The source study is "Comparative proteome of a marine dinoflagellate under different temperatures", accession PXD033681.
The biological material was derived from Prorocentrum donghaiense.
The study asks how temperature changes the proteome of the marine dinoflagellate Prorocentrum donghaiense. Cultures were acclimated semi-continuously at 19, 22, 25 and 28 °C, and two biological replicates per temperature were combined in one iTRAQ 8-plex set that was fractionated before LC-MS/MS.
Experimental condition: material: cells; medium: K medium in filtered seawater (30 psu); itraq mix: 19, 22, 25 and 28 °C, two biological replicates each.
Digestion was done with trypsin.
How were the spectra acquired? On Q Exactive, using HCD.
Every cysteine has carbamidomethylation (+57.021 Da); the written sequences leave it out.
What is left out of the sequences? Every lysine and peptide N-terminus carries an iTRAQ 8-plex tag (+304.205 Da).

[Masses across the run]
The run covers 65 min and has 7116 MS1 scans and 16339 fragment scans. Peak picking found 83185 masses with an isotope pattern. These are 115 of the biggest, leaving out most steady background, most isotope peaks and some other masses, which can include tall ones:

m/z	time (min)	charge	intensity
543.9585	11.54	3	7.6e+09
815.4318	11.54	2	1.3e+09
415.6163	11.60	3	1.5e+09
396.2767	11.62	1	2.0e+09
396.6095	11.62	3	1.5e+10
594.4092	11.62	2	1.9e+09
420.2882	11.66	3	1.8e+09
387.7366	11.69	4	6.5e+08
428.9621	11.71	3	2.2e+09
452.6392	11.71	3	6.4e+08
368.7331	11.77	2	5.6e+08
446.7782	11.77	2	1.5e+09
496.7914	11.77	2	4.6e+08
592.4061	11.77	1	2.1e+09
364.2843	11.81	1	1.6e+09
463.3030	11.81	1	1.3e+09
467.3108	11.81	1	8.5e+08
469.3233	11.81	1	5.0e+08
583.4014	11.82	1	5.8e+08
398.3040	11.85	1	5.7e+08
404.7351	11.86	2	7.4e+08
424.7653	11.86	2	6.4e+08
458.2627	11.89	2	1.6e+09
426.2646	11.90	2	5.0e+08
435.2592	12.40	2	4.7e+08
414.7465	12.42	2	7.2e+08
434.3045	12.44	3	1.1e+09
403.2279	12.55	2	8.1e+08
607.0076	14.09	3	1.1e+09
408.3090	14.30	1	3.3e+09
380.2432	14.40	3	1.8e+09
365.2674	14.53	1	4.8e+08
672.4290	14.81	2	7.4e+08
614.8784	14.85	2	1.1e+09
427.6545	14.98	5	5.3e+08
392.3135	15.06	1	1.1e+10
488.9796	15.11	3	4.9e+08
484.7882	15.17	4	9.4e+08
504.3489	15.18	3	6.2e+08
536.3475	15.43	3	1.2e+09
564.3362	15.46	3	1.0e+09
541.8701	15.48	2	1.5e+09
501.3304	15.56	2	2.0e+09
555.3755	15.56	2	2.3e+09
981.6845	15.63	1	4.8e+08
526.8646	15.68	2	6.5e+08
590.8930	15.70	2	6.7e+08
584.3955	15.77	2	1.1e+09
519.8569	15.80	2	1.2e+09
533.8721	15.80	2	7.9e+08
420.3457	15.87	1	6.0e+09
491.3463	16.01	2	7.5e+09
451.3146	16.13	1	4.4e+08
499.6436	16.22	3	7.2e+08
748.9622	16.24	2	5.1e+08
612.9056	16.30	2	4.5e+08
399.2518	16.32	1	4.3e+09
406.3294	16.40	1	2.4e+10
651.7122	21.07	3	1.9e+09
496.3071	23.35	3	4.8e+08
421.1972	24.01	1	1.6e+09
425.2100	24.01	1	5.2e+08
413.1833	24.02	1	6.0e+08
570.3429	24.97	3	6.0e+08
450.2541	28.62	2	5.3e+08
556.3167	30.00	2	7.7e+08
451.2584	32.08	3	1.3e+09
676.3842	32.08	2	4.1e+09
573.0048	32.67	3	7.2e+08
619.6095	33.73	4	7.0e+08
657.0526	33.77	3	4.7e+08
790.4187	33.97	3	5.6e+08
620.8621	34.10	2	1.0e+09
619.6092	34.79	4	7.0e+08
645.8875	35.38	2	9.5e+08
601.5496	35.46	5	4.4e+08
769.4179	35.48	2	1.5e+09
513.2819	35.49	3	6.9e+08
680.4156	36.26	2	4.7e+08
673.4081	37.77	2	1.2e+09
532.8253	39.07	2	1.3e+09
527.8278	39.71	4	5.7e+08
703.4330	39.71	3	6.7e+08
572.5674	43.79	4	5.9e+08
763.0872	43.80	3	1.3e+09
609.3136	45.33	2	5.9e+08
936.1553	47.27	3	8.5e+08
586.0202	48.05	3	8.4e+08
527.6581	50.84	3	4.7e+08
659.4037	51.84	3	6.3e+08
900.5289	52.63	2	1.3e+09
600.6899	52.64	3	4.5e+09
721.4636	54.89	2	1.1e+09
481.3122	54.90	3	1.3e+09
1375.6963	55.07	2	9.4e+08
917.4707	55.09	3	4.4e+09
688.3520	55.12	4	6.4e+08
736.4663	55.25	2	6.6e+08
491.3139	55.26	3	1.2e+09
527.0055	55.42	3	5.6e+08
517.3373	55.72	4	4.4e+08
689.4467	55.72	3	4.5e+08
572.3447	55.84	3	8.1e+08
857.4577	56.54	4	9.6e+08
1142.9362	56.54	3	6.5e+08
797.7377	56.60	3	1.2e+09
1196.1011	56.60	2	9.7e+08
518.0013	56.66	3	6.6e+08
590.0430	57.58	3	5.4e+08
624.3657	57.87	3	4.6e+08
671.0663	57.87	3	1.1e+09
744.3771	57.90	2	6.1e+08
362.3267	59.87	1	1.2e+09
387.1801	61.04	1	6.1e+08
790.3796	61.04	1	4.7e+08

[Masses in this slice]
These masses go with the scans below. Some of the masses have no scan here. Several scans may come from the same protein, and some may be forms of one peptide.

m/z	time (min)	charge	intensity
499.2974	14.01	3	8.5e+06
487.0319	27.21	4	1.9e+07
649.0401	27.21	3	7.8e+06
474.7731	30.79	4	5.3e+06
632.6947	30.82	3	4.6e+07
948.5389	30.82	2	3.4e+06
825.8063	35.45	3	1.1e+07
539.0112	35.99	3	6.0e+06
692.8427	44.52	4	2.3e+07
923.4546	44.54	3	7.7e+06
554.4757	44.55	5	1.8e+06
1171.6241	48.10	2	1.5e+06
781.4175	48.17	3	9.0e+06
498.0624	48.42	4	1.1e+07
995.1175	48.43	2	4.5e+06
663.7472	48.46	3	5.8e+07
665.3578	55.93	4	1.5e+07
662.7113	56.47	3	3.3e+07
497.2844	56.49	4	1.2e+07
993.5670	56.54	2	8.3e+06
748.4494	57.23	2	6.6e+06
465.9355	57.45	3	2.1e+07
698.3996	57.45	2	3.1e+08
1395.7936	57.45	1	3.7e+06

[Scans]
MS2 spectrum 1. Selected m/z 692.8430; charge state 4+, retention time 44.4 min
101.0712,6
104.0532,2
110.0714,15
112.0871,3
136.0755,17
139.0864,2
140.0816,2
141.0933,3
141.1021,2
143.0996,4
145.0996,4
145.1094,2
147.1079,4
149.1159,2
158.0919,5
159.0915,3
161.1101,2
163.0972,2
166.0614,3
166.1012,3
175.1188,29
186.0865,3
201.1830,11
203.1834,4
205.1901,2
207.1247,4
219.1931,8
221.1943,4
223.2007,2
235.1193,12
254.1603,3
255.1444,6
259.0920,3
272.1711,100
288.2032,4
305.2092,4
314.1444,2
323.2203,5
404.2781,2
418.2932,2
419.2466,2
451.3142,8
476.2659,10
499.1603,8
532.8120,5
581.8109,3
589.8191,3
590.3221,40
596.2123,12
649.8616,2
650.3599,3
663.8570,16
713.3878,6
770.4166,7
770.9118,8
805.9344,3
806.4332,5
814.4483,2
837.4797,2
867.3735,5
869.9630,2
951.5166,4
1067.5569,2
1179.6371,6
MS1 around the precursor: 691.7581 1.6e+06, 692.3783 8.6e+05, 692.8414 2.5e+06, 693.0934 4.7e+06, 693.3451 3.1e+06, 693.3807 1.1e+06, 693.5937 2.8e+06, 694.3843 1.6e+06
ID: RFTQNLDFVNAQYPHMDDPR (very high)
Source protein: Uncharacterized protein (PCOR1329_LOCUS38110, A0ABN9TDT1, Prorocentrum cordatum)
Labelled peaks:
101.0712 → imm. Q
104.0532 → imm. M
110.0714 → imm. H
112.0871 → imm. R-17
136.0755 → imm. Y
158.0919 → y1-17
175.1188 → y1
186.0865 → int NA
207.1247 → int PH-28
235.1193 → int PH
254.1603 → y2-18
255.1444 → y2-17
272.1711 → y2
305.2092 → tag ion
314.1444 → int NAQ
419.2466 → b4^2
476.2659 → b5^2
499.1603 → int HMDD
532.8120 → b6^2
581.8109 → b7-17^2
590.3221 → b7^2
596.2123 → int PHMDD
663.8570 → b8^2
713.3878 → b9^2
770.4166 → b10^2
770.9118 → b10^2 isotope
805.9344 → b11^2
806.4332 → b11^2 isotope
837.4797 → b4
867.3735 → y7
869.9630 → b12^2
951.5166 → b5
1179.6371 → b7

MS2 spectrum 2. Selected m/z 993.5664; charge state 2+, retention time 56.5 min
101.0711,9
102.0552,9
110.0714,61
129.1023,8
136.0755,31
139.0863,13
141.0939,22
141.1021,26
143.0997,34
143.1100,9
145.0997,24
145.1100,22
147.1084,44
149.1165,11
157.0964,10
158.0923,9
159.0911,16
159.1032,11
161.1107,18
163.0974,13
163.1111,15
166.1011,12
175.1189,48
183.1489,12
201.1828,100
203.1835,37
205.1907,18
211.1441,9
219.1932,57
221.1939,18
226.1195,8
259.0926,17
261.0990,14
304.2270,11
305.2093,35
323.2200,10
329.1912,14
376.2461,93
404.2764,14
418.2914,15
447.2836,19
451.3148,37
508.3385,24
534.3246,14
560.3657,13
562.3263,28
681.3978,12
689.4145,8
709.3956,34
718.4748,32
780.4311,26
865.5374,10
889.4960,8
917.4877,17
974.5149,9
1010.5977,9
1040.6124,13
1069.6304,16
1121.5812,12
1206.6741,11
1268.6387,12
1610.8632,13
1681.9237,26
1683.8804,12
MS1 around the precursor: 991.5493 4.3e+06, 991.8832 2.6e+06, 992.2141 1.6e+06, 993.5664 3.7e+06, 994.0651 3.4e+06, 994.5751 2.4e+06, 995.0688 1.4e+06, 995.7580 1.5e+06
ID: AWFAHGFFPIGK (very high)
Source protein: GYF domain-containing protein (PCOR1329_LOCUS17429, A0ABN9R746, Prorocentrum cordatum)
Labelled peaks:
110.0714 → imm. H
159.0911 → imm. W
305.2093 → tag ion
376.2461 → b1
451.3148 → y1
508.3385 → y2
534.3246 → a2
562.3263 → b2
681.3978 → a3
709.3956 → b3
718.4748 → y4
780.4311 → b4
865.5374 → y5
889.4960 → a5
917.4877 → b5
974.5149 → b6
1069.6304 → y7
1121.5812 → b7
1206.6741 → y8
1268.6387 → b8
1610.8632 → y11

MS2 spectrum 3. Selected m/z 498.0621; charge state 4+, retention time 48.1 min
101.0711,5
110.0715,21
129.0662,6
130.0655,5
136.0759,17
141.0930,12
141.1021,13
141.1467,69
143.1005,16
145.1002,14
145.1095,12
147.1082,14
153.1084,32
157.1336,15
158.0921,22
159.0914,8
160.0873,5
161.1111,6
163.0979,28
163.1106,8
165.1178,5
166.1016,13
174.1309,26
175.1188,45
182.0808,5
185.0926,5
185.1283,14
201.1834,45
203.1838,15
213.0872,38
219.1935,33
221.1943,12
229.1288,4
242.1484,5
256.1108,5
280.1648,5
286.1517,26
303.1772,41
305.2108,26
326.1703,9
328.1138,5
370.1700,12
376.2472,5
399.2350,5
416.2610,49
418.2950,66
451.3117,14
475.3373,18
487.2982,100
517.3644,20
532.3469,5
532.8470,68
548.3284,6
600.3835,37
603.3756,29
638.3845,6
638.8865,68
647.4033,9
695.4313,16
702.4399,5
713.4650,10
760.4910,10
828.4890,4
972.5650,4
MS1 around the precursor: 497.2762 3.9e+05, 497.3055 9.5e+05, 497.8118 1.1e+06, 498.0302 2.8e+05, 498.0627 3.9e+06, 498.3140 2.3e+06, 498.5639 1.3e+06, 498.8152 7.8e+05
ID: LVKDPDLLALGAR (very high)
Source protein: phosphoenolpyruvate carboxylase (PCOR1329_LOCUS59042, A0ABN9VP32, Prorocentrum cordatum)
Labelled peaks:
101.0711 → int GA-28
129.0662 → int GA
157.1336 → int LA-28
158.0921 → y1-17
175.1188 → y1
185.0926 → int DP-28
185.1283 → int LA
213.0872 → int DP
229.1288 → y2-17
242.1484 → int ALG
286.1517 → y3-17
303.1772 → y3
305.2108 → tag ion
326.1703 → int PDL
328.1138 → int DPD
399.2350 → y4-17
416.2610 → y4
418.2950 → b1
475.3373 → b3^2
487.2982 → y5
517.3644 → b2
532.8470 → b4^2
600.3835 → y6
638.8865 → b6^2
647.4033 → int VKD
695.4313 → b7^2
713.4650 → y7
828.4890 → y8

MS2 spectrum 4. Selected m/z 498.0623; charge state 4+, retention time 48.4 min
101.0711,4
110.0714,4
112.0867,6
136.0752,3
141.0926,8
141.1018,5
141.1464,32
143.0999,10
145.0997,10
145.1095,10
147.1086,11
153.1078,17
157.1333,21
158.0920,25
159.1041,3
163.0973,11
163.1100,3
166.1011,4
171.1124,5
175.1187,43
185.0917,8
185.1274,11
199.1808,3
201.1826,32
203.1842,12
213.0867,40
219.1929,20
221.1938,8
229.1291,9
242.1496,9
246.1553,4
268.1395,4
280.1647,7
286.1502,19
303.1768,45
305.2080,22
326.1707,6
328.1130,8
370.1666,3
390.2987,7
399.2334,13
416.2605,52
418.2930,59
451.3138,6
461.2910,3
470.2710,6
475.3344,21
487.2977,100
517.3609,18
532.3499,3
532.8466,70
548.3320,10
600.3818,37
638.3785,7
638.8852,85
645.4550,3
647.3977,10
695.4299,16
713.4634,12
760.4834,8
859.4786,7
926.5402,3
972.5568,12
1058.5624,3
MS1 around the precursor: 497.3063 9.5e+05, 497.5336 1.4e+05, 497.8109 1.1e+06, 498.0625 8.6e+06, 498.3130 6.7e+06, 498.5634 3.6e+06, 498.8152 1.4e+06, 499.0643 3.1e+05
Same precursor as scan 3 and at about the same time. Shared peaks include that scan's b6^2, b7^2, y1, y3, y4, y5, y6 and y7.
ID: LVKDPDLLALGAR (very high)
Source protein: phosphoenolpyruvate carboxylase (PCOR1329_LOCUS59042, A0ABN9VP32, Prorocentrum cordatum)
Labelled peaks:
112.0867 → imm. R-17
157.1333 → int LA-28
158.0920 → y1-17
171.1124 → int LG
175.1187 → y1
185.0917 → int DP-28
185.1274 → int LA
213.0867 → int DP
229.1291 → y2-17
242.1496 → int ALG
246.1553 → y2
286.1502 → y3-17
303.1768 → y3
326.1707 → int PDL
328.1130 → int DPD
390.2987 → a1
399.2334 → y4-17
416.2605 → y4
418.2930 → b1
470.2710 → y5-17
475.3344 → b3^2
487.2977 → y5
517.3609 → b2
532.8466 → b4^2
548.3320 → int KD
600.3818 → y6
638.8852 → b6^2
647.3977 → int VKD
695.4299 → b7^2
713.4634 → y7

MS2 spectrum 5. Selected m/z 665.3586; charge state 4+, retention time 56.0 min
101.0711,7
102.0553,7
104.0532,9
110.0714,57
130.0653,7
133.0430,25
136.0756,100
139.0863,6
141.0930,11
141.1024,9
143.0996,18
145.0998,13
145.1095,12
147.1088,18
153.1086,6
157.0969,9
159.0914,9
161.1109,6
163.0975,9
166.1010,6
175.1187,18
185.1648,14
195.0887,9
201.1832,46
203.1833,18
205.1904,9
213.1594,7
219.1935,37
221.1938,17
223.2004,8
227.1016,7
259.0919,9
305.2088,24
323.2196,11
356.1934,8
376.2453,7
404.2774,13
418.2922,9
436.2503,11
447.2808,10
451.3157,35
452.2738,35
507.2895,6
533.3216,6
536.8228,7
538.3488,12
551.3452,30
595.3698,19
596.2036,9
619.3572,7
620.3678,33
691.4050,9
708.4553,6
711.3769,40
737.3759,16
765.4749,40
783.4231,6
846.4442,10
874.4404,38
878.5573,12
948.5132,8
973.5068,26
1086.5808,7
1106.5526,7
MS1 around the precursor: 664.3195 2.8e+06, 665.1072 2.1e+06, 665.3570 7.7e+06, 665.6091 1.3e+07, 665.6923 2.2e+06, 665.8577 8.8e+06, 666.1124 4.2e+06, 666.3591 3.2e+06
ID: FVCYVLVGDNN[Deamidated]GHIGLGSK (moderate) / FVCYVLVGDN[Deamidated]NGHIGLGSK (very low)
Too few site-determining ions to place the modification firmly.
Source protein: Small ribosomal subunit protein uS5 (PCOR1329_LOCUS64362, A0ABN9W5Z7, Prorocentrum cordatum)
Labelled peaks (top candidate):
110.0714 → imm. H
133.0430 → imm. C(cam)
136.0756 → imm. Y
157.0969 → int VG
185.1648 → int VL-28
195.0887 → int GH
213.1594 → int VL
305.2088 → tag ion
451.3157 → y1
452.2738 → b1
536.8228 → y8^2
538.3488 → y2
551.3452 → b2
595.3698 → y3
708.4553 → y4
711.3769 → b3
737.3759 → y12^2
765.4749 → y5
846.4442 → a4
874.4404 → b4
878.5573 → y6
973.5068 → b5
1086.5808 → b6

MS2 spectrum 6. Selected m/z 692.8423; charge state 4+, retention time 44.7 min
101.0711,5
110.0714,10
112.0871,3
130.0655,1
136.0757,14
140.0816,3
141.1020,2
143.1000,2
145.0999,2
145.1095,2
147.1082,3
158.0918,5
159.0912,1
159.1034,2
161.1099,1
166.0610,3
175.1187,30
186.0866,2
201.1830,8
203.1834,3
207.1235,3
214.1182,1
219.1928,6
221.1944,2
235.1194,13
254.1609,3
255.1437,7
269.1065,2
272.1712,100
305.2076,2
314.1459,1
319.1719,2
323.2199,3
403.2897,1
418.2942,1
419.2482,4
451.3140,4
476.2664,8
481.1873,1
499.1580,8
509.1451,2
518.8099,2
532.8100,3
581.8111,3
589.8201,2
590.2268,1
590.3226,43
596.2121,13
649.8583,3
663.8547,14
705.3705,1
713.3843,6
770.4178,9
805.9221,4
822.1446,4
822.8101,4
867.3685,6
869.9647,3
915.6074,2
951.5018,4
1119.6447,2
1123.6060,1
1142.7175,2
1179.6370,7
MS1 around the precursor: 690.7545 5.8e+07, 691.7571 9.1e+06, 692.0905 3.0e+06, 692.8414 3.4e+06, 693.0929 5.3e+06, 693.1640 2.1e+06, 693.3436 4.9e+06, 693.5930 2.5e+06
The same precursor as scan 1 and at about the same time. The peaks in common include scan 1's b8^2, b9^2, b10^2, b11^2, b12^2, y1, y2 and y7.
ID: RFTQNLDFVNAQYPHMDDPR (very high)
Source protein: Uncharacterized protein (PCOR1329_LOCUS38110, A0ABN9TDT1, Prorocentrum cordatum)
Labelled peaks:
101.0711 → imm. Q
110.0714 → imm. H
112.0871 → imm. R-17
136.0757 → imm. Y
158.0918 → y1-17
175.1187 → y1
186.0866 → int NA
207.1235 → int PH-28
214.1182 → int VN
235.1194 → int PH
254.1609 → y2-18
255.1437 → y2-17
269.1065 → int HM
272.1712 → y2
314.1459 → int NAQ
419.2482 → b4^2
476.2664 → b5^2
481.1873 → int PHMD
499.1580 → int HMDD
532.8100 → b6^2
581.8111 → b7-17^2
590.3226 → b7^2
596.2121 → int PHMDD
663.8547 → b8^2
713.3843 → b9^2
770.4178 → b10^2
805.9221 → b11^2
867.3685 → y7
869.9647 → b12^2
951.5018 → b13^2
1179.6370 → b7

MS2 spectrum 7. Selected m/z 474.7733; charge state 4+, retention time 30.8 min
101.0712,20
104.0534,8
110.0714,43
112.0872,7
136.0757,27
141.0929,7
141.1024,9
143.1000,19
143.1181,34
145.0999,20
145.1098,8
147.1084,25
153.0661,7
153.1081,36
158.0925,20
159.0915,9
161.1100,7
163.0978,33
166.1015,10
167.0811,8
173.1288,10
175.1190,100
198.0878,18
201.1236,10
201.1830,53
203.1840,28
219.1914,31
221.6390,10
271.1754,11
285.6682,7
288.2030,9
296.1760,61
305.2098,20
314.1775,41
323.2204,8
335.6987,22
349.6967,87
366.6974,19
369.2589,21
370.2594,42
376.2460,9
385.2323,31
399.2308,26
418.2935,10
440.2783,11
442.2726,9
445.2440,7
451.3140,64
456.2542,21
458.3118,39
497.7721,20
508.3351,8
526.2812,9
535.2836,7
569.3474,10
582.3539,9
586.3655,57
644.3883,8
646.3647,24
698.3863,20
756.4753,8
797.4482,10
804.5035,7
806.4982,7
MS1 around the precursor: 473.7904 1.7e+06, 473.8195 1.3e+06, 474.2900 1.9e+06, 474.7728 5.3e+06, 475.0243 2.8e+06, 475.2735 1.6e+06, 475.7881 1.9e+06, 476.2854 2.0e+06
ID: HAGGAVNTGAGIQGLIR (very high)
Source protein: 2-oxoglutarate dehydrogenase, mitochondrial (PCOR1329_LOCUS32850, A0ABN9SUZ5, Prorocentrum cordatum)
Labelled peaks:
101.0712 → imm. Q
110.0714 → imm. H
112.0872 → imm. R-17
158.0925 → y1-17
175.1190 → y1
221.6390 → b1^2
271.1754 → y2-17
285.6682 → b3^2
288.2030 → y2
305.2098 → tag ion
314.1775 → b4^2
349.6967 → b5^2
399.2308 → b6^2
442.2726 → b1
456.2542 → b7^2
458.3118 → y4
497.7721 → b8-18^2
526.2812 → b9-18^2
535.2836 → b9^2
569.3474 → y5-17
586.3655 → y5
698.3863 → b5
756.4753 → y7
797.4482 → b6

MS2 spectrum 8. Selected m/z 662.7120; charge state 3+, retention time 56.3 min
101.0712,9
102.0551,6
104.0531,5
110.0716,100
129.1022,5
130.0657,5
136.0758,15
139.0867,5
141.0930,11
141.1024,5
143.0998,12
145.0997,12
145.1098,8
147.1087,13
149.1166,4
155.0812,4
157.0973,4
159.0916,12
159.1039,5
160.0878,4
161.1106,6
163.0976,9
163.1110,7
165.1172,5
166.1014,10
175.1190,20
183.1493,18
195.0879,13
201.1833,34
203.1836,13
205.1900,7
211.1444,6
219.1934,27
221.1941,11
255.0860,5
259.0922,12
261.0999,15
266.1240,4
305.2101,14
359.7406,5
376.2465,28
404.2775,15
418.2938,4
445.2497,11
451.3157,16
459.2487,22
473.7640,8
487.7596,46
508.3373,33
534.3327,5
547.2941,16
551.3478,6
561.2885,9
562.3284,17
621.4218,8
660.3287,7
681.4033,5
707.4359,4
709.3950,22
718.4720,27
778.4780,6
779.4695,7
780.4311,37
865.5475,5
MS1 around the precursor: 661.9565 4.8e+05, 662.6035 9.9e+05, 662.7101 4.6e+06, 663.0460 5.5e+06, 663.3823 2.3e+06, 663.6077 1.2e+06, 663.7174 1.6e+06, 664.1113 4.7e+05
Same neutral mass as scan 2, in a different charge state and at about the same time. Shared peaks include that scan's b1, b2, b3, b4, y1, y2, y4 and y5.
ID: AWFAHGFFPIGK (very high)
Source protein: GYF domain-containing protein (PCOR1329_LOCUS17429, A0ABN9R746, Prorocentrum cordatum)
Labelled peaks:
110.0716 → imm. H
159.0916 → imm. W
183.1493 → int PI-28
195.0879 → int HG
211.1444 → int PI
266.1240 → int AHG
305.2101 → tag ion
359.7406 → y4^2
376.2465 → b1
451.3157 → y1
459.2487 → b5^2
487.7596 → b6^2
508.3373 → y2
534.3327 → a2
561.2885 → b7^2
562.3284 → b2
621.4218 → y3
681.4033 → a3
709.3950 → b3
718.4720 → y4
780.4311 → b4
865.5475 → y5

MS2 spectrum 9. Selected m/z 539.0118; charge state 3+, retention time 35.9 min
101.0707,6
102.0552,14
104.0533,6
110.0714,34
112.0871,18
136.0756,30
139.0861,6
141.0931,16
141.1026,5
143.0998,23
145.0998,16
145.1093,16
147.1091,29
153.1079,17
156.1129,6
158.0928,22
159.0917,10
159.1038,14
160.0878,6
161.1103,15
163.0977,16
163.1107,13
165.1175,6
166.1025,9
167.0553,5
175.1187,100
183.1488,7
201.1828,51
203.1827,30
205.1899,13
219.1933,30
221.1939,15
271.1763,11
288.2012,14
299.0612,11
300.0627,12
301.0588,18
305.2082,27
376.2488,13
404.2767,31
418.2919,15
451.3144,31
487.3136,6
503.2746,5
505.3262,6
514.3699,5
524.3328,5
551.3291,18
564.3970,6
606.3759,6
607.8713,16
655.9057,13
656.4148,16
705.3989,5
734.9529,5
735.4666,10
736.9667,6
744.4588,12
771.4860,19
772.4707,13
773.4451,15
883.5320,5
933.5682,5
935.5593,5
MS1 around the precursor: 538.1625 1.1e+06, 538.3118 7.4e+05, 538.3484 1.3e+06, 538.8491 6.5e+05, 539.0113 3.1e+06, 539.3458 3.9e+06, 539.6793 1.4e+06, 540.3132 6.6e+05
ID: VTPIRTEIIIR (very high)
Source protein: 40S ribosomal protein S3 (PCOR1329_LOCUS20157, A0ABN9RFS7, Prorocentrum cordatum)
Labelled peaks:
102.0552 → imm. E
112.0871 → imm. R-17
158.0928 → y1-17
175.1187 → y1
271.1763 → y2-17
288.2012 → y2
404.2767 → b1
487.3136 → b2-18
505.3262 → b2
514.3699 → y4
551.3291 → b7^2
606.3759 → y10^2
607.8713 → b8^2
655.9057 → b9-17^2
744.4588 → y6
883.5320 → y7-17

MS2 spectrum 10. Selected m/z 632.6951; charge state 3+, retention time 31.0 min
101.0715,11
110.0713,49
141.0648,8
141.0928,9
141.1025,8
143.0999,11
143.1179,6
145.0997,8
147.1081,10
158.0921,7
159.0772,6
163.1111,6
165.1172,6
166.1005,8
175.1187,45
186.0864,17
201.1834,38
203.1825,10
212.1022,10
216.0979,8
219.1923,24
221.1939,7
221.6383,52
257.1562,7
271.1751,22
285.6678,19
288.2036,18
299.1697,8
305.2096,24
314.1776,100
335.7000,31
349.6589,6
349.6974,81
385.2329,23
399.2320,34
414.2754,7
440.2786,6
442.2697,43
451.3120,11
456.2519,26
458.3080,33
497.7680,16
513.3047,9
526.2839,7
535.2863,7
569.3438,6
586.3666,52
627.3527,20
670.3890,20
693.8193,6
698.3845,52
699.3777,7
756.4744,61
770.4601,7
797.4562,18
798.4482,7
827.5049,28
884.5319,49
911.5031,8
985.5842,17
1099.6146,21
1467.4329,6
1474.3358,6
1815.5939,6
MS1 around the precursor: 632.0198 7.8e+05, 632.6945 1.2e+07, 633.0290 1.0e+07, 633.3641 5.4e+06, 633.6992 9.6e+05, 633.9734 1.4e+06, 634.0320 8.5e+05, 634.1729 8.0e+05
The same neutral mass as scan 7, in a different charge state and at about the same time. The peaks in common include that scan's b6^2, b7^2, b9^2, y1, y2, y4, y5 and y7.
ID: HAGGAVNTGAGIQGLIR (very high)
Source protein: 2-oxoglutarate dehydrogenase, mitochondrial (PCOR1329_LOCUS32850, A0ABN9SUZ5, Prorocentrum cordatum)
Labelled peaks:
101.0715 → imm. Q
110.0713 → imm. H
141.0648 → int TG-18
158.0921 → y1-17
159.0772 → int TG
175.1187 → y1
186.0864 → int QG
216.0979 → int NT
221.6383 → b1^2
257.1562 → b2^2
271.1751 → y2-17
285.6678 → b3^2
288.2036 → y2
299.1697 → int GIQ
305.2096 → tag ion
314.1776 → b4^2
349.6974 → b5^2
399.2320 → b6^2
414.2754 → a1
442.2697 → b1
456.2519 → b7^2
458.3080 → y4
497.7680 → b8-18^2
513.3047 → b2
526.2839 → b9-18^2
535.2863 → b9^2
569.3438 → y5-17
586.3666 → y5
627.3527 → b4
670.3890 → a5
698.3845 → b5
756.4744 → y7
797.4562 → b6
827.5049 → y8
884.5319 → y9
911.5031 → b7
985.5842 → y10
1099.6146 → y11

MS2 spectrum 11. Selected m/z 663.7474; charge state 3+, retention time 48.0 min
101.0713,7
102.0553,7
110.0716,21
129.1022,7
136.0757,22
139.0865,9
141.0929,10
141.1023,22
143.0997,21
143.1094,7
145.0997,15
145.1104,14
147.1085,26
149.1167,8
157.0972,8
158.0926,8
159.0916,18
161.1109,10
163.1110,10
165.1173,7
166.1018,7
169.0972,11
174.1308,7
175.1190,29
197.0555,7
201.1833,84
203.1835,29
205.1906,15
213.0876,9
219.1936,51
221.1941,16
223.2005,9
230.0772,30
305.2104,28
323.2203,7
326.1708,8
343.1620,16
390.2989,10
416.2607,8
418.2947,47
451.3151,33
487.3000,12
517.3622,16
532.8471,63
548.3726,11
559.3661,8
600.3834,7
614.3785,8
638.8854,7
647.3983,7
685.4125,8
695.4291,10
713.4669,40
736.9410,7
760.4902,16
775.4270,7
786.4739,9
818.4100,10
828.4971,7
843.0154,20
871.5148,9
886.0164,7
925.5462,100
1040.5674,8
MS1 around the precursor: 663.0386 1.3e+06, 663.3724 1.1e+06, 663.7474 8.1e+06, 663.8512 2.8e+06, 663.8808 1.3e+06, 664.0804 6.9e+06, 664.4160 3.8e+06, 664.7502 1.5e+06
Same neutral mass as scan 4, at another charge and at about the same time. Shared peaks include scan 4's b4^2, b6^2, b7^2, y1, y4, y5, y6 and y7.
ID: LVKDPDLLALGAR (very high)
Source protein: phosphoenolpyruvate carboxylase (PCOR1329_LOCUS59042, A0ABN9VP32, Prorocentrum cordatum)
Labelled peaks:
158.0926 → y1-17
175.1190 → y1
305.2104 → tag ion
326.1708 → int PDL
390.2989 → a1
416.2607 → y4
418.2947 → b1
487.3000 → y5
517.3622 → b2
532.8471 → b4^2
600.3834 → y6
638.8854 → b6^2
647.3983 → int VKD
695.4291 → b7^2
713.4669 → y7
736.9410 → y11^2
786.4739 → y12^2
828.4971 → y8
925.5462 → y9
1040.5674 → y10

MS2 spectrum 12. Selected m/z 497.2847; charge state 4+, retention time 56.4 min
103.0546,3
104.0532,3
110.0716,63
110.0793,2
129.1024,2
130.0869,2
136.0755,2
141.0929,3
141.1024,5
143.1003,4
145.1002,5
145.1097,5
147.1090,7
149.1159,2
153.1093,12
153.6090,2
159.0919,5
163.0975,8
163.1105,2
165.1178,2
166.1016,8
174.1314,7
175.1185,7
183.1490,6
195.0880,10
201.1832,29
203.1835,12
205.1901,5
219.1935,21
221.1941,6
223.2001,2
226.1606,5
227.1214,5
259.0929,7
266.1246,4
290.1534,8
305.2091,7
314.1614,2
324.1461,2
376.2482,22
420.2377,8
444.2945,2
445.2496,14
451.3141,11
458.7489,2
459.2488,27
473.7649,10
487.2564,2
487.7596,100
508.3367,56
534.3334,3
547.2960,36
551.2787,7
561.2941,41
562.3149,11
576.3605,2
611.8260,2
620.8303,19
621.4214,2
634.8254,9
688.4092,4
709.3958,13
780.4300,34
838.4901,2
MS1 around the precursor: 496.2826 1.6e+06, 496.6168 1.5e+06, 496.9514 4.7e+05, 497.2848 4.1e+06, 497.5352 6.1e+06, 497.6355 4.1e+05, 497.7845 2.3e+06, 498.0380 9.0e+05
Same neutral mass as scan 8, in a different charge state and at about the same time. Recurring here: that scan's b3, b4, b5^2, b6^2, b7^2, y1, y2 and y3.
ID: AWFAHGFFPIGK (very high)
Source protein: GYF domain-containing protein (PCOR1329_LOCUS17429, A0ABN9R746, Prorocentrum cordatum)
Labelled peaks:
110.0716 → imm. H
159.0919 → imm. W
195.0880 → int HG
226.1606 → y1^2
266.1246 → int AHG
305.2091 → tag ion
376.2482 → b1
451.3141 → y1
459.2488 → b5^2
487.7596 → b6^2
508.3367 → y2
534.3334 → a2
561.2941 → b7^2
621.4214 → y3
634.8254 → b8^2
709.3958 → b3
780.4300 → b4

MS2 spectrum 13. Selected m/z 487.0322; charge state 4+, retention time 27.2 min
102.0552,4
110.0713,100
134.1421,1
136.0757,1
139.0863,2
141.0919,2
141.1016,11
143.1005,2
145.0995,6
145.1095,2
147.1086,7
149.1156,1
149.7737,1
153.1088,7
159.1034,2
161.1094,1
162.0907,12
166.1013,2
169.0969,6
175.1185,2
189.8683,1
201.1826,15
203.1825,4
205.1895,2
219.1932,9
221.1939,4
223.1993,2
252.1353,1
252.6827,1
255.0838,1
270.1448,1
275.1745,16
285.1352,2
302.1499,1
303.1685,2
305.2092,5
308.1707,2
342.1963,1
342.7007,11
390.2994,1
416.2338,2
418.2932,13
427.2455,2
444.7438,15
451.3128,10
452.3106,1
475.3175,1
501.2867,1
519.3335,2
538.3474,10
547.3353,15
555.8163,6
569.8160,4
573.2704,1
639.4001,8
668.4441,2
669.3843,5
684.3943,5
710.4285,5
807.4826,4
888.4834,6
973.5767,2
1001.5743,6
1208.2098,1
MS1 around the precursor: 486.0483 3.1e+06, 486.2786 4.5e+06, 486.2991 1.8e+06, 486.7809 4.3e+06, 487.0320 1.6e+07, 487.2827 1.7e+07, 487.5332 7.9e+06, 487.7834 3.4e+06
ID: LEHFGLHPATSK (very high)
Source protein: 3,4-dihydroxy-2-butanone 4-phosphate synthase (PCOR1329_LOCUS33363, A0ABN9SWX6, Prorocentrum cordatum)
Labelled peaks:
102.0552 → imm. E
110.0713 → imm. H
141.1016 → int PA-28
169.0969 → int PA
270.1448 → int PAT
285.1352 → int HF
305.2092 → tag ion
308.1707 → int GLH
342.7007 → b3^2
390.2994 → a1
416.2338 → b4^2
418.2932 → b1
444.7438 → b5^2
451.3128 → y1
501.2867 → b6^2
538.3474 → y2
547.3353 → b2
569.8160 → b7^2
639.4001 → y3
684.3943 → b3
710.4285 → y4
807.4826 → y5
888.4834 → b5
973.5767 → a6
1001.5743 → b6

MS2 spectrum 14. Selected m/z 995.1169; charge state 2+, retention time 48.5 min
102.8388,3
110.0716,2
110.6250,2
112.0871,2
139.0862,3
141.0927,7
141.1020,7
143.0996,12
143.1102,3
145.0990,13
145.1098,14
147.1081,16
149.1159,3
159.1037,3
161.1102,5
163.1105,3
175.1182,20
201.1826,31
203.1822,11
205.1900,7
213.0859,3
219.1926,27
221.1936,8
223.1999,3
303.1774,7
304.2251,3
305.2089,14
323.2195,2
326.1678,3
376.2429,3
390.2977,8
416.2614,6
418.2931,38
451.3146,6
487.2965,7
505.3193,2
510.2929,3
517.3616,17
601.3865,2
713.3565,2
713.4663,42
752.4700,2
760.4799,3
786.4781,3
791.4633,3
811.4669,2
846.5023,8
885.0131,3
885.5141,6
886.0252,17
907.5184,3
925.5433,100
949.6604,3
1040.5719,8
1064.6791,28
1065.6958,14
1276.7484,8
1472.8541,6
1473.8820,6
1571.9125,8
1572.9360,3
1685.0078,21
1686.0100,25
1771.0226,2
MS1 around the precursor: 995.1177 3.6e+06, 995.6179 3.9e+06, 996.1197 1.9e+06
Same neutral mass as scan 3, at another charge and at about the same time. Shared peaks include that scan's b1, b2, y1, y3, y4, y5 and y7.
ID: LVKDPDLLALGAR (very high)
Source protein: phosphoenolpyruvate carboxylase (PCOR1329_LOCUS59042, A0ABN9VP32, Prorocentrum cordatum)
Labelled peaks:
112.0871 → imm. R-17
175.1182 → y1
213.0859 → int DP
303.1774 → y3
305.2089 → tag ion
326.1678 → int PDL
390.2977 → a1
416.2614 → y4
418.2931 → b1
487.2965 → y5
510.2929 → int PDLLA
517.3616 → b2
713.4663 → y7
786.4781 → y12^2
811.4669 → y8-17
907.5184 → y9-18
925.5433 → y9
949.6604 → b3
1040.5719 → y10
1064.6791 → b4
1276.7484 → b6
1472.8541 → y11
1571.9125 → y12

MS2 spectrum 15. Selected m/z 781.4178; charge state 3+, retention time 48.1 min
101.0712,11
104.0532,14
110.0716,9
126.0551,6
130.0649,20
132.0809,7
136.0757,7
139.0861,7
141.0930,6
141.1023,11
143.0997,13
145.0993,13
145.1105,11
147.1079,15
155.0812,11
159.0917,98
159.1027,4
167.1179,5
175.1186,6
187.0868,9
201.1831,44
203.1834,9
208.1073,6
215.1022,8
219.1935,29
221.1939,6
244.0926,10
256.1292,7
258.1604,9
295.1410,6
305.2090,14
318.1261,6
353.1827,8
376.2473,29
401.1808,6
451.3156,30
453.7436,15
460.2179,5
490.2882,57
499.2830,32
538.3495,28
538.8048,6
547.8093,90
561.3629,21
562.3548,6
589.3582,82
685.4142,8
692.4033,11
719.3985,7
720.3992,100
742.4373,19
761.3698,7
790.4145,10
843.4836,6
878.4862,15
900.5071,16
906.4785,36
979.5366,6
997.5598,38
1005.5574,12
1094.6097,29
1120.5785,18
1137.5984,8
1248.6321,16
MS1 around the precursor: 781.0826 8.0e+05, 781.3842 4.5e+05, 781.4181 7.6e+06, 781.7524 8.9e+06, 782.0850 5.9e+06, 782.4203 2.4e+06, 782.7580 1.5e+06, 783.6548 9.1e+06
ID: ANVMWVDQPPGTGFSK (very high)
Source protein: Carboxypeptidase (PCOR1329_LOCUS14665, A0ABN9QVX1, Prorocentrum cordatum)
Labelled peaks:
101.0712 → imm. Q
104.0532 → imm. M
155.0812 → int PG
159.0917 → imm. W
215.1022 → int VD
244.0926 → int DQ
256.1292 → int PGT
305.2090 → tag ion
318.1261 → int MW
353.1827 → int PPGT
376.2473 → b1
401.1808 → int WVD
451.3156 → y1
460.2179 → int PGTGF
490.2882 → b2
499.2830 → y7^2
538.3495 → y2
538.8048 → y8-18^2
547.8093 → y8^2
561.3629 → a3
589.3582 → b3
685.4142 → y3
692.4033 → a4
720.3992 → b4
742.4373 → y4
843.4836 → y5
878.4862 → a5
900.5071 → y6
906.4785 → b5
997.5598 → y7
1094.6097 → y8
1120.5785 → b7
1248.6321 → b8

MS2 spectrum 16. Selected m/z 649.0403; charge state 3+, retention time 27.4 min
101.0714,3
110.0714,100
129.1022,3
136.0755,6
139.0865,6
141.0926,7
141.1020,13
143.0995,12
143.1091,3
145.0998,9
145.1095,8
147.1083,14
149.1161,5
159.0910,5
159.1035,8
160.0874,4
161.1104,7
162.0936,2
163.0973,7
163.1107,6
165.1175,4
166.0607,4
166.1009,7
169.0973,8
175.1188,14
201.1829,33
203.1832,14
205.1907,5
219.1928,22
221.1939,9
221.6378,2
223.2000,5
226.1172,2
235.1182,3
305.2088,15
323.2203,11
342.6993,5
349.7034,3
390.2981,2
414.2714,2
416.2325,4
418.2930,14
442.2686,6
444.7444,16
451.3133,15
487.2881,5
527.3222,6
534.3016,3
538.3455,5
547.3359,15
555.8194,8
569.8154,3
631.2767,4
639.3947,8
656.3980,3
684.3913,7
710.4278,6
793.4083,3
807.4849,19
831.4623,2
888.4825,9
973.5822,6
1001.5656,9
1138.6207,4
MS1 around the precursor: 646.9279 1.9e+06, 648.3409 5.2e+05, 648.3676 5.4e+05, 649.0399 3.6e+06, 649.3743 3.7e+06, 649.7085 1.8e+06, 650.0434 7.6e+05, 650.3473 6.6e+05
The same neutral mass as scan 13, in a different charge state and at about the same time. The peaks in common include that scan's b5^2, b6, b7^2, y1, y2, y3, y4 and y5.
ID: LEHFGLHPATSK (very high)
Source protein: 3,4-dihydroxy-2-butanone 4-phosphate synthase (PCOR1329_LOCUS33363, A0ABN9SWX6, Prorocentrum cordatum)
Labelled peaks:
110.0714 → imm. H
141.1020 → int PA-28
169.0973 → int PA
235.1182 → int HP
305.2088 → tag ion
342.6993 → b3^2
390.2981 → a1
416.2325 → b4^2
418.2930 → b1
444.7444 → b5^2
451.3133 → y1
538.3455 → y2
547.3359 → b2
569.8154 → b7^2
639.3947 → y3
656.3980 → a3
684.3913 → b3
710.4278 → y4
807.4849 → y5
831.4623 → b4
888.4825 → b5
1001.5656 → b6
1138.6207 → b7

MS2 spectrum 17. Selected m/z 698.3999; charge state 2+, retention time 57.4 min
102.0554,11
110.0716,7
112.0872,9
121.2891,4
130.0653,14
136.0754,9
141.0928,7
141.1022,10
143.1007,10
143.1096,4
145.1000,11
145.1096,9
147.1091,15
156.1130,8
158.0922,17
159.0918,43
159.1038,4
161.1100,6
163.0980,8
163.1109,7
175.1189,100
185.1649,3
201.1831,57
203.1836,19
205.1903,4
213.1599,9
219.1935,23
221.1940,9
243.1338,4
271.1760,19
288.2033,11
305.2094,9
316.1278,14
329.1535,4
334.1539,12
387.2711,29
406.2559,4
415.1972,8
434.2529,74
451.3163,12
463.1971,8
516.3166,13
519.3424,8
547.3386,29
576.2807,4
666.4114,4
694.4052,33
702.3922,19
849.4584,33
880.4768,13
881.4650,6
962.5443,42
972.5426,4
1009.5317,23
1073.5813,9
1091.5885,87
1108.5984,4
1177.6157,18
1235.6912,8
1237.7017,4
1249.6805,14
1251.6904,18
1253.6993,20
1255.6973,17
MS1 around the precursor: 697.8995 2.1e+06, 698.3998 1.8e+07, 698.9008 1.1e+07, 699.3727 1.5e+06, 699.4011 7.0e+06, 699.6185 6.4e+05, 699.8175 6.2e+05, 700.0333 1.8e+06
ID: EIFWEVLR (very high)
Source protein: phosphoenolpyruvate carboxylase (PCOR1329_LOCUS59042, A0ABN9VP32, Prorocentrum cordatum)
Labelled peaks:
102.0554 → imm. E
112.0872 → imm. R-17
158.0922 → y1-17
159.0918 → imm. W
175.1189 → y1
185.1649 → int VL-28
213.1599 → int VL
271.1760 → y2-17
288.2033 → y2
305.2094 → tag ion
316.1278 → int WE
334.1539 → int FW
387.2711 → y3
406.2559 → a1
415.1972 → int WEV
434.2529 → b1
463.1971 → int FWE
516.3166 → y4
519.3424 → a2
547.3386 → b2
576.2807 → int IFWE
666.4114 → a3
694.4052 → b3
702.3922 → y5
849.4584 → y6
880.4768 → b4
962.5443 → y7
1009.5317 → b5
1108.5984 → b6

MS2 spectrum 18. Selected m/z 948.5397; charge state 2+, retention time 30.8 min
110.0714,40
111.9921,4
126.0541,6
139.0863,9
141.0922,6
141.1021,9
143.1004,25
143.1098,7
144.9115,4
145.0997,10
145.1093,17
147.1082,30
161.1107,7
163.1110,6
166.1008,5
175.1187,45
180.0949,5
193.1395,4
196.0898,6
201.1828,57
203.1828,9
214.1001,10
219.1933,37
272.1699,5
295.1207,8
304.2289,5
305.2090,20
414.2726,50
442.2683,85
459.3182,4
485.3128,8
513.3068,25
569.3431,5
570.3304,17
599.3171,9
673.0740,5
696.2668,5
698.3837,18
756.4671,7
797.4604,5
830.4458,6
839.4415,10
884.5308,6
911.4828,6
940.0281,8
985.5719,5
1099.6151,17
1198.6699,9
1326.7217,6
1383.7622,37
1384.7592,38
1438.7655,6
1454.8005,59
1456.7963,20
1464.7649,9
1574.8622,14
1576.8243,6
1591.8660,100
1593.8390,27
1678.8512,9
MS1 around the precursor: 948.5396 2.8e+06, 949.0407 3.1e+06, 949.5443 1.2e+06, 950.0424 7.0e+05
Same neutral mass as scan 7, at another charge and at about the same time. Shared peaks include scan 7's b1, b5, b6, y1 and y7.
ID: HAGGAVNTGAGIQGLIR (very high)
Source protein: 2-oxoglutarate dehydrogenase, mitochondrial (PCOR1329_LOCUS32850, A0ABN9SUZ5, Prorocentrum cordatum)
Labelled peaks:
110.0714 → imm. H
175.1187 → y1
305.2090 → tag ion
414.2726 → a1
442.2683 → b1
485.3128 → a2
513.3068 → b2
569.3431 → y5-17
570.3304 → b3
599.3171 → b11^2
698.3837 → b5
756.4671 → y7
797.4604 → b6
884.5308 → y9
911.4828 → b7
940.0281 → prec-17^2
985.5719 → y10
1099.6151 → y11
1198.6699 → y12
1383.7622 → y15
1384.7592 → y15 isotope
1438.7655 → b13
1454.8005 → y16

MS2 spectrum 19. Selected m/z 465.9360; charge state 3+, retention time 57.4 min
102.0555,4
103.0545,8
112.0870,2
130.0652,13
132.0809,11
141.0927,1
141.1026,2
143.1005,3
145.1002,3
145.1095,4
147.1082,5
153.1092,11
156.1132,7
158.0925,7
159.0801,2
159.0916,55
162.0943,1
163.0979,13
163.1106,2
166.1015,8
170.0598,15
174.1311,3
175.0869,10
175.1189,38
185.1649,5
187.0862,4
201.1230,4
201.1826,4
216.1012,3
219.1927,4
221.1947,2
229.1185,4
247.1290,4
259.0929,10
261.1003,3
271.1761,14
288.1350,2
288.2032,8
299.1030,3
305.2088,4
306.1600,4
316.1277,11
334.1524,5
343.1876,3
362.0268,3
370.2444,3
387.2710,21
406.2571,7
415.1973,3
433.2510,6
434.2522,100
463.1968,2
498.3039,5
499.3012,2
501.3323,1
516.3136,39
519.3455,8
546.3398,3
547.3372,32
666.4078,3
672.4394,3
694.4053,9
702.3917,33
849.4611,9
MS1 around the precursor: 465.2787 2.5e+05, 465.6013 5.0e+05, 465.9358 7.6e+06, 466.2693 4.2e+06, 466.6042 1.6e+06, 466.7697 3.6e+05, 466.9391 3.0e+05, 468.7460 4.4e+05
Same neutral mass as scan 17, in a different charge state and at about the same time. The peaks in common include that scan's b2, b3, y1, y2, y3, y4, y5 and y6.
ID: EIFWEVLR (very high)
Source protein: phosphoenolpyruvate carboxylase (PCOR1329_LOCUS59042, A0ABN9VP32, Prorocentrum cordatum)
Labelled peaks:
102.0555 → imm. E
112.0870 → imm. R-17
158.0925 → y1-17
159.0916 → imm. W
175.1189 → y1
201.1230 → int EV-28
229.1185 → int EV
271.1761 → y2-17
288.1350 → int WE-28
288.2032 → y2
306.1600 → int FW-28
316.1277 → int WE
334.1524 → int FW
343.1876 → y5-17^2
370.2444 → y3-17
387.2710 → y3
406.2571 → a1
415.1973 → int WEV
434.2522 → b1
463.1968 → int FWE
498.3039 → y4-18
516.3136 → y4
519.3455 → a2
547.3372 → b2
666.4078 → a3
694.4053 → b3
702.3917 → y5
849.4611 → y6

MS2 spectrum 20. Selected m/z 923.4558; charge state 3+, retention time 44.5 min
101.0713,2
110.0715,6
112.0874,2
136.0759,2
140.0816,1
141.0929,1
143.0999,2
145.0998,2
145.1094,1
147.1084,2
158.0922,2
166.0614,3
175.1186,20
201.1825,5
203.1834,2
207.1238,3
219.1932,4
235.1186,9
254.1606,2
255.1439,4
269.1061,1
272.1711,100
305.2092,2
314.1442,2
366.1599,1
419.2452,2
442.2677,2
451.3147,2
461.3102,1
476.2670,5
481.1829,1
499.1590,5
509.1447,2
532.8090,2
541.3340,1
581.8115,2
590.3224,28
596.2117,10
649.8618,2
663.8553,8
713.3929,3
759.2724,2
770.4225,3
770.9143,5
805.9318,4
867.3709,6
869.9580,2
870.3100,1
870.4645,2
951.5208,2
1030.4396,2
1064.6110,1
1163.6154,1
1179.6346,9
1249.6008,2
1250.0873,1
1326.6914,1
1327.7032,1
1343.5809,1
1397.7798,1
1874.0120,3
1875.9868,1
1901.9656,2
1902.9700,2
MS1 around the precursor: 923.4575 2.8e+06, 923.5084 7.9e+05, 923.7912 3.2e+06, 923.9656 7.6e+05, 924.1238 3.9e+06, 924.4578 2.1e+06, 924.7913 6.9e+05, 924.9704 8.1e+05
Same neutral mass as scan 1, in a different charge state and at about the same time. The peaks in common include scan 1's b8^2, b9^2, b10^2, b11^2, b12^2, y1, y2 and y7.
ID: RFTQNLDFVNAQYPHMDDPR (very high)
Source protein: Uncharacterized protein (PCOR1329_LOCUS38110, A0ABN9TDT1, Prorocentrum cordatum)
Labelled peaks:
101.0713 → imm. Q
110.0715 → imm. H
112.0874 → imm. R-17
136.0759 → imm. Y
158.0922 → y1-17
175.1186 → y1
207.1238 → int PH-28
235.1186 → int PH
254.1606 → y2-18
255.1439 → y2-17
269.1061 → int HM
272.1711 → y2
305.2092 → tag ion
314.1442 → int NAQ
366.1599 → int PHM
419.2452 → b4^2
461.3102 → b1
476.2670 → b5^2
481.1829 → int PHMD
499.1590 → int HMDD
532.8090 → b6^2
581.8115 → b7-17^2
590.3224 → b7^2
596.2117 → int PHMDD
663.8553 → b8^2
713.3929 → b9^2
770.4225 → b10^2
805.9318 → b11^2
867.3709 → y7
869.9580 → b12^2
870.4645 → b12^2 isotope
951.5208 → b5
1030.4396 → y8
1064.6110 → b6
1179.6346 → b7
1326.6914 → b8
1327.7032 → b8 isotope
1343.5809 → y11
1901.9656 → b13
1902.9700 → b13 isotope

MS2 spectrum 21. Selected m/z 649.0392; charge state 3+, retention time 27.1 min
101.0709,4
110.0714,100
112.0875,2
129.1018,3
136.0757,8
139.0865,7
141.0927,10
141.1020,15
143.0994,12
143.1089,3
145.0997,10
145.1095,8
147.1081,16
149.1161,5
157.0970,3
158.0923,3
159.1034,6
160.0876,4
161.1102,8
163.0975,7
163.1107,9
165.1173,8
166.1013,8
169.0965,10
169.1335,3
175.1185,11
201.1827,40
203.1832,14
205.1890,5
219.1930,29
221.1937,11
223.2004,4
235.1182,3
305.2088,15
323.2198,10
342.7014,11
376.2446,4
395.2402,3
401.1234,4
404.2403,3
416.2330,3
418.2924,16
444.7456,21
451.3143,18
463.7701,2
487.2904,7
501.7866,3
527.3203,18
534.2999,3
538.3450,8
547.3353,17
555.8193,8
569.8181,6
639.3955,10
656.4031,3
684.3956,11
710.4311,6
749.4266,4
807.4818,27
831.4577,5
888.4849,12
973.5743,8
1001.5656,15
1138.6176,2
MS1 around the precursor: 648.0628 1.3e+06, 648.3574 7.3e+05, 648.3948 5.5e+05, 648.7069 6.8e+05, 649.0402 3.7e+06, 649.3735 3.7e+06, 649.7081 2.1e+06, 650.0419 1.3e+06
The same precursor as scan 16 and at about the same time. Shared peaks include scan 16's b6, b7, b7^2, y1, y2, y3, y4 and y5.
ID: LEHFGLHPATSK (very high)
Source protein: 3,4-dihydroxy-2-butanone 4-phosphate synthase (PCOR1329_LOCUS33363, A0ABN9SWX6, Prorocentrum cordatum)
Labelled peaks:
110.0714 → imm. H
141.1020 → int PA-28
169.0965 → int PA
235.1182 → int HP
305.2088 → tag ion
342.7014 → b3^2
395.2402 → y5-18^2
404.2403 → y5^2
416.2330 → b4^2
418.2924 → b1
444.7456 → b5^2
451.3143 → y1
463.7701 → y6-18^2
538.3450 → y2
547.3353 → b2
569.8181 → b7^2
639.3955 → y3
656.4031 → a3
684.3956 → b3
710.4311 → y4
807.4818 → y5
831.4577 → b4
888.4849 → b5
973.5743 → a6
1001.5656 → b6
1138.6176 → b7

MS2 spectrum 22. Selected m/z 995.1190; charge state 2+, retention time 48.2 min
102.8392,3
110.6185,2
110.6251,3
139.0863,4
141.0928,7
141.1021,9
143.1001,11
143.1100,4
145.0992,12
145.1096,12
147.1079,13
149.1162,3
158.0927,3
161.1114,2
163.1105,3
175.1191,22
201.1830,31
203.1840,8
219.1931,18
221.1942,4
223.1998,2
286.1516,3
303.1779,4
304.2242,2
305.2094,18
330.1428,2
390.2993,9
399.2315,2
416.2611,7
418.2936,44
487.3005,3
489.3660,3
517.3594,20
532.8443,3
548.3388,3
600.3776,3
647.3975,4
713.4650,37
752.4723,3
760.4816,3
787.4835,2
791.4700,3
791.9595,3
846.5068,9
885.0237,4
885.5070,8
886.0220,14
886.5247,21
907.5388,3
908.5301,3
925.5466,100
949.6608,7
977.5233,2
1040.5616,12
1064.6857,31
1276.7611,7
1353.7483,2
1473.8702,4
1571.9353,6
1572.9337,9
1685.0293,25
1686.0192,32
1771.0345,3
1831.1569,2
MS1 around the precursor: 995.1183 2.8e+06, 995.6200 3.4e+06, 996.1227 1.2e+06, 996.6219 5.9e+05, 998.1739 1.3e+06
The same neutral mass as scan 11, in a different charge state and at about the same time. Recurring here: scan 11's b2, y1, y4, y5, y6, y7, y9 and y10.
ID: LVKDPDLLALGAR (very high)
Source protein: phosphoenolpyruvate carboxylase (PCOR1329_LOCUS59042, A0ABN9VP32, Prorocentrum cordatum)
Labelled peaks:
158.0927 → y1-17
175.1191 → y1
286.1516 → y3-17
303.1779 → y3
305.2094 → tag ion
390.2993 → a1
399.2315 → y4-17
416.2611 → y4
418.2936 → b1
487.3005 → y5
489.3660 → a2
517.3594 → b2
600.3776 → y6
647.3975 → int VKD
713.4650 → y7
787.4835 → b9^2
907.5388 → y9-18
908.5301 → y9-17
925.5466 → y9
949.6608 → b3
1040.5616 → y10
1064.6857 → b4
1276.7611 → b6
1571.9353 → y12
1572.9337 → y12 isotope

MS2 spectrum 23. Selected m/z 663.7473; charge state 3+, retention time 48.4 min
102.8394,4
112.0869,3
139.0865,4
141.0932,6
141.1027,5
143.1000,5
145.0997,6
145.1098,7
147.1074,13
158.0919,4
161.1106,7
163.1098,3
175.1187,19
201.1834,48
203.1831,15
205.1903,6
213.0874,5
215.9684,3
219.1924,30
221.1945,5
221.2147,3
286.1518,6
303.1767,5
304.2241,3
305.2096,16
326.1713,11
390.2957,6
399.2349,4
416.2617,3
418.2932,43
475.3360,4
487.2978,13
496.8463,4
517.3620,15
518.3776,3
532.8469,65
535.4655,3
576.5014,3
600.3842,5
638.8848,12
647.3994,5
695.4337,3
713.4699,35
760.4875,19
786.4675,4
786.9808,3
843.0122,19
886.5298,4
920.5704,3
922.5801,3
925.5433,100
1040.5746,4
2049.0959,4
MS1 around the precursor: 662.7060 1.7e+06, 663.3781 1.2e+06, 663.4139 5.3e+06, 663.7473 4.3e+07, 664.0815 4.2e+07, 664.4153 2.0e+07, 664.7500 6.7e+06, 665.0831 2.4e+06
Same neutral mass as scan 4, at another charge and at about the same time. The peaks in common include scan 4's b6^2, b7^2, y1, y3, y4, y5, y6 and y7.
ID: LVKDPDLLALGAR (very high)
Source protein: phosphoenolpyruvate carboxylase (PCOR1329_LOCUS59042, A0ABN9VP32, Prorocentrum cordatum)
Labelled peaks:
112.0869 → imm. R-17
158.0919 → y1-17
175.1187 → y1
213.0874 → int DP
286.1518 → y3-17
303.1767 → y3
305.2096 → tag ion
326.1713 → int PDL
390.2957 → a1
399.2349 → y4-17
416.2617 → y4
418.2932 → b1
475.3360 → b3^2
487.2978 → y5
517.3620 → b2
532.8469 → b4^2
600.3842 → y6
638.8848 → b6^2
647.3994 → int VKD
695.4337 → b7^2
713.4699 → y7
786.4675 → y12^2
925.5433 → y9
1040.5746 → y10

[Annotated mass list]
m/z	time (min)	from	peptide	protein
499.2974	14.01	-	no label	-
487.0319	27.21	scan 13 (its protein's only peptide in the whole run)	LEHFGLHPATSK	3,4-dihydroxy-2-butanone 4-phosphate synthase (A0ABN9SWX6) (rests on one peptide)
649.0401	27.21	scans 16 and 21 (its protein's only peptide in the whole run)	LEHFGLHPATSK	3,4-dihydroxy-2-butanone 4-phosphate synthase (A0ABN9SWX6) (rests on one peptide)
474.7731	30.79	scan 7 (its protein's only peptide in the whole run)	HAGGAVNTGAGIQGLIR	2-oxoglutarate dehydrogenase, mitochondrial (A0ABN9SUZ5) (rests on one peptide)
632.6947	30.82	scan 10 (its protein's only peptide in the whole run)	HAGGAVNTGAGIQGLIR	2-oxoglutarate dehydrogenase, mitochondrial (A0ABN9SUZ5) (rests on one peptide)
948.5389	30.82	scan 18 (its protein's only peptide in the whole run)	HAGGAVNTGAGIQGLIR	2-oxoglutarate dehydrogenase, mitochondrial (A0ABN9SUZ5) (rests on one peptide)
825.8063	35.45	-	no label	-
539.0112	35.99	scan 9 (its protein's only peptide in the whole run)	VTPIRTEIIIR	40S ribosomal protein S3 (A0ABN9RFS7) (rests on one peptide)
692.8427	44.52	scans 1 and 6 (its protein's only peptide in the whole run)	RFTQNLDFVNAQYPHMDDPR	Uncharacterized protein (A0ABN9TDT1) (rests on one peptide)
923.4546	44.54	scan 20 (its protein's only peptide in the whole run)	RFTQNLDFVNAQYPHMDDPR	Uncharacterized protein (A0ABN9TDT1) (rests on one peptide)
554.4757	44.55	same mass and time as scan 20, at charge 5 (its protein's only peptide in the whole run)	RFTQNLDFVNAQYPHMDDPR	Uncharacterized protein (A0ABN9TDT1) (rests on one peptide)
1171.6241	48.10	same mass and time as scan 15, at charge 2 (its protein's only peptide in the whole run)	ANVMWVDQPPGTGFSK	Carboxypeptidase (A0ABN9QVX1) (rests on one peptide)
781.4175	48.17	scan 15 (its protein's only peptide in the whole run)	ANVMWVDQPPGTGFSK	Carboxypeptidase (A0ABN9QVX1) (rests on one peptide)
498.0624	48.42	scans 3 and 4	LVKDPDLLALGAR	phosphoenolpyruvate carboxylase (A0ABN9VP32)
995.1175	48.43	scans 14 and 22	LVKDPDLLALGAR	phosphoenolpyruvate carboxylase (A0ABN9VP32)
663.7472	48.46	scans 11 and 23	LVKDPDLLALGAR	phosphoenolpyruvate carboxylase (A0ABN9VP32)
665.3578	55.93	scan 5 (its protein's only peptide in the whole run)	FVCYVLVGDNN[Deamidated]GHIGLGSK (site uncertain)	Small ribosomal subunit protein uS5 (A0ABN9W5Z7) (rests on one peptide)
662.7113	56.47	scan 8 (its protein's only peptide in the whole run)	AWFAHGFFPIGK	GYF domain-containing protein (A0ABN9R746) (rests on one peptide)
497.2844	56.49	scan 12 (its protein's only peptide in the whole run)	AWFAHGFFPIGK	GYF domain-containing protein (A0ABN9R746) (rests on one peptide)
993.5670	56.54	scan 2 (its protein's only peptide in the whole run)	AWFAHGFFPIGK	GYF domain-containing protein (A0ABN9R746) (rests on one peptide)
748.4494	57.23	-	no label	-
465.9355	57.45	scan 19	EIFWEVLR	phosphoenolpyruvate carboxylase (A0ABN9VP32)
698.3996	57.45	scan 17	EIFWEVLR	phosphoenolpyruvate carboxylase (A0ABN9VP32)
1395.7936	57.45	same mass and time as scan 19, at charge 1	EIFWEVLR	phosphoenolpyruvate carboxylase (A0ABN9VP32)

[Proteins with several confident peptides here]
- Scans 3, 4, 11, 14, 17, 19, 22 and 23: 2 peptides of phosphoenolpyruvate carboxylase (PCOR1329_LOCUS59042, A0ABN9VP32, Prorocentrum cordatum). These scans cover residues 58-65 and 883-895 of its 981 residues.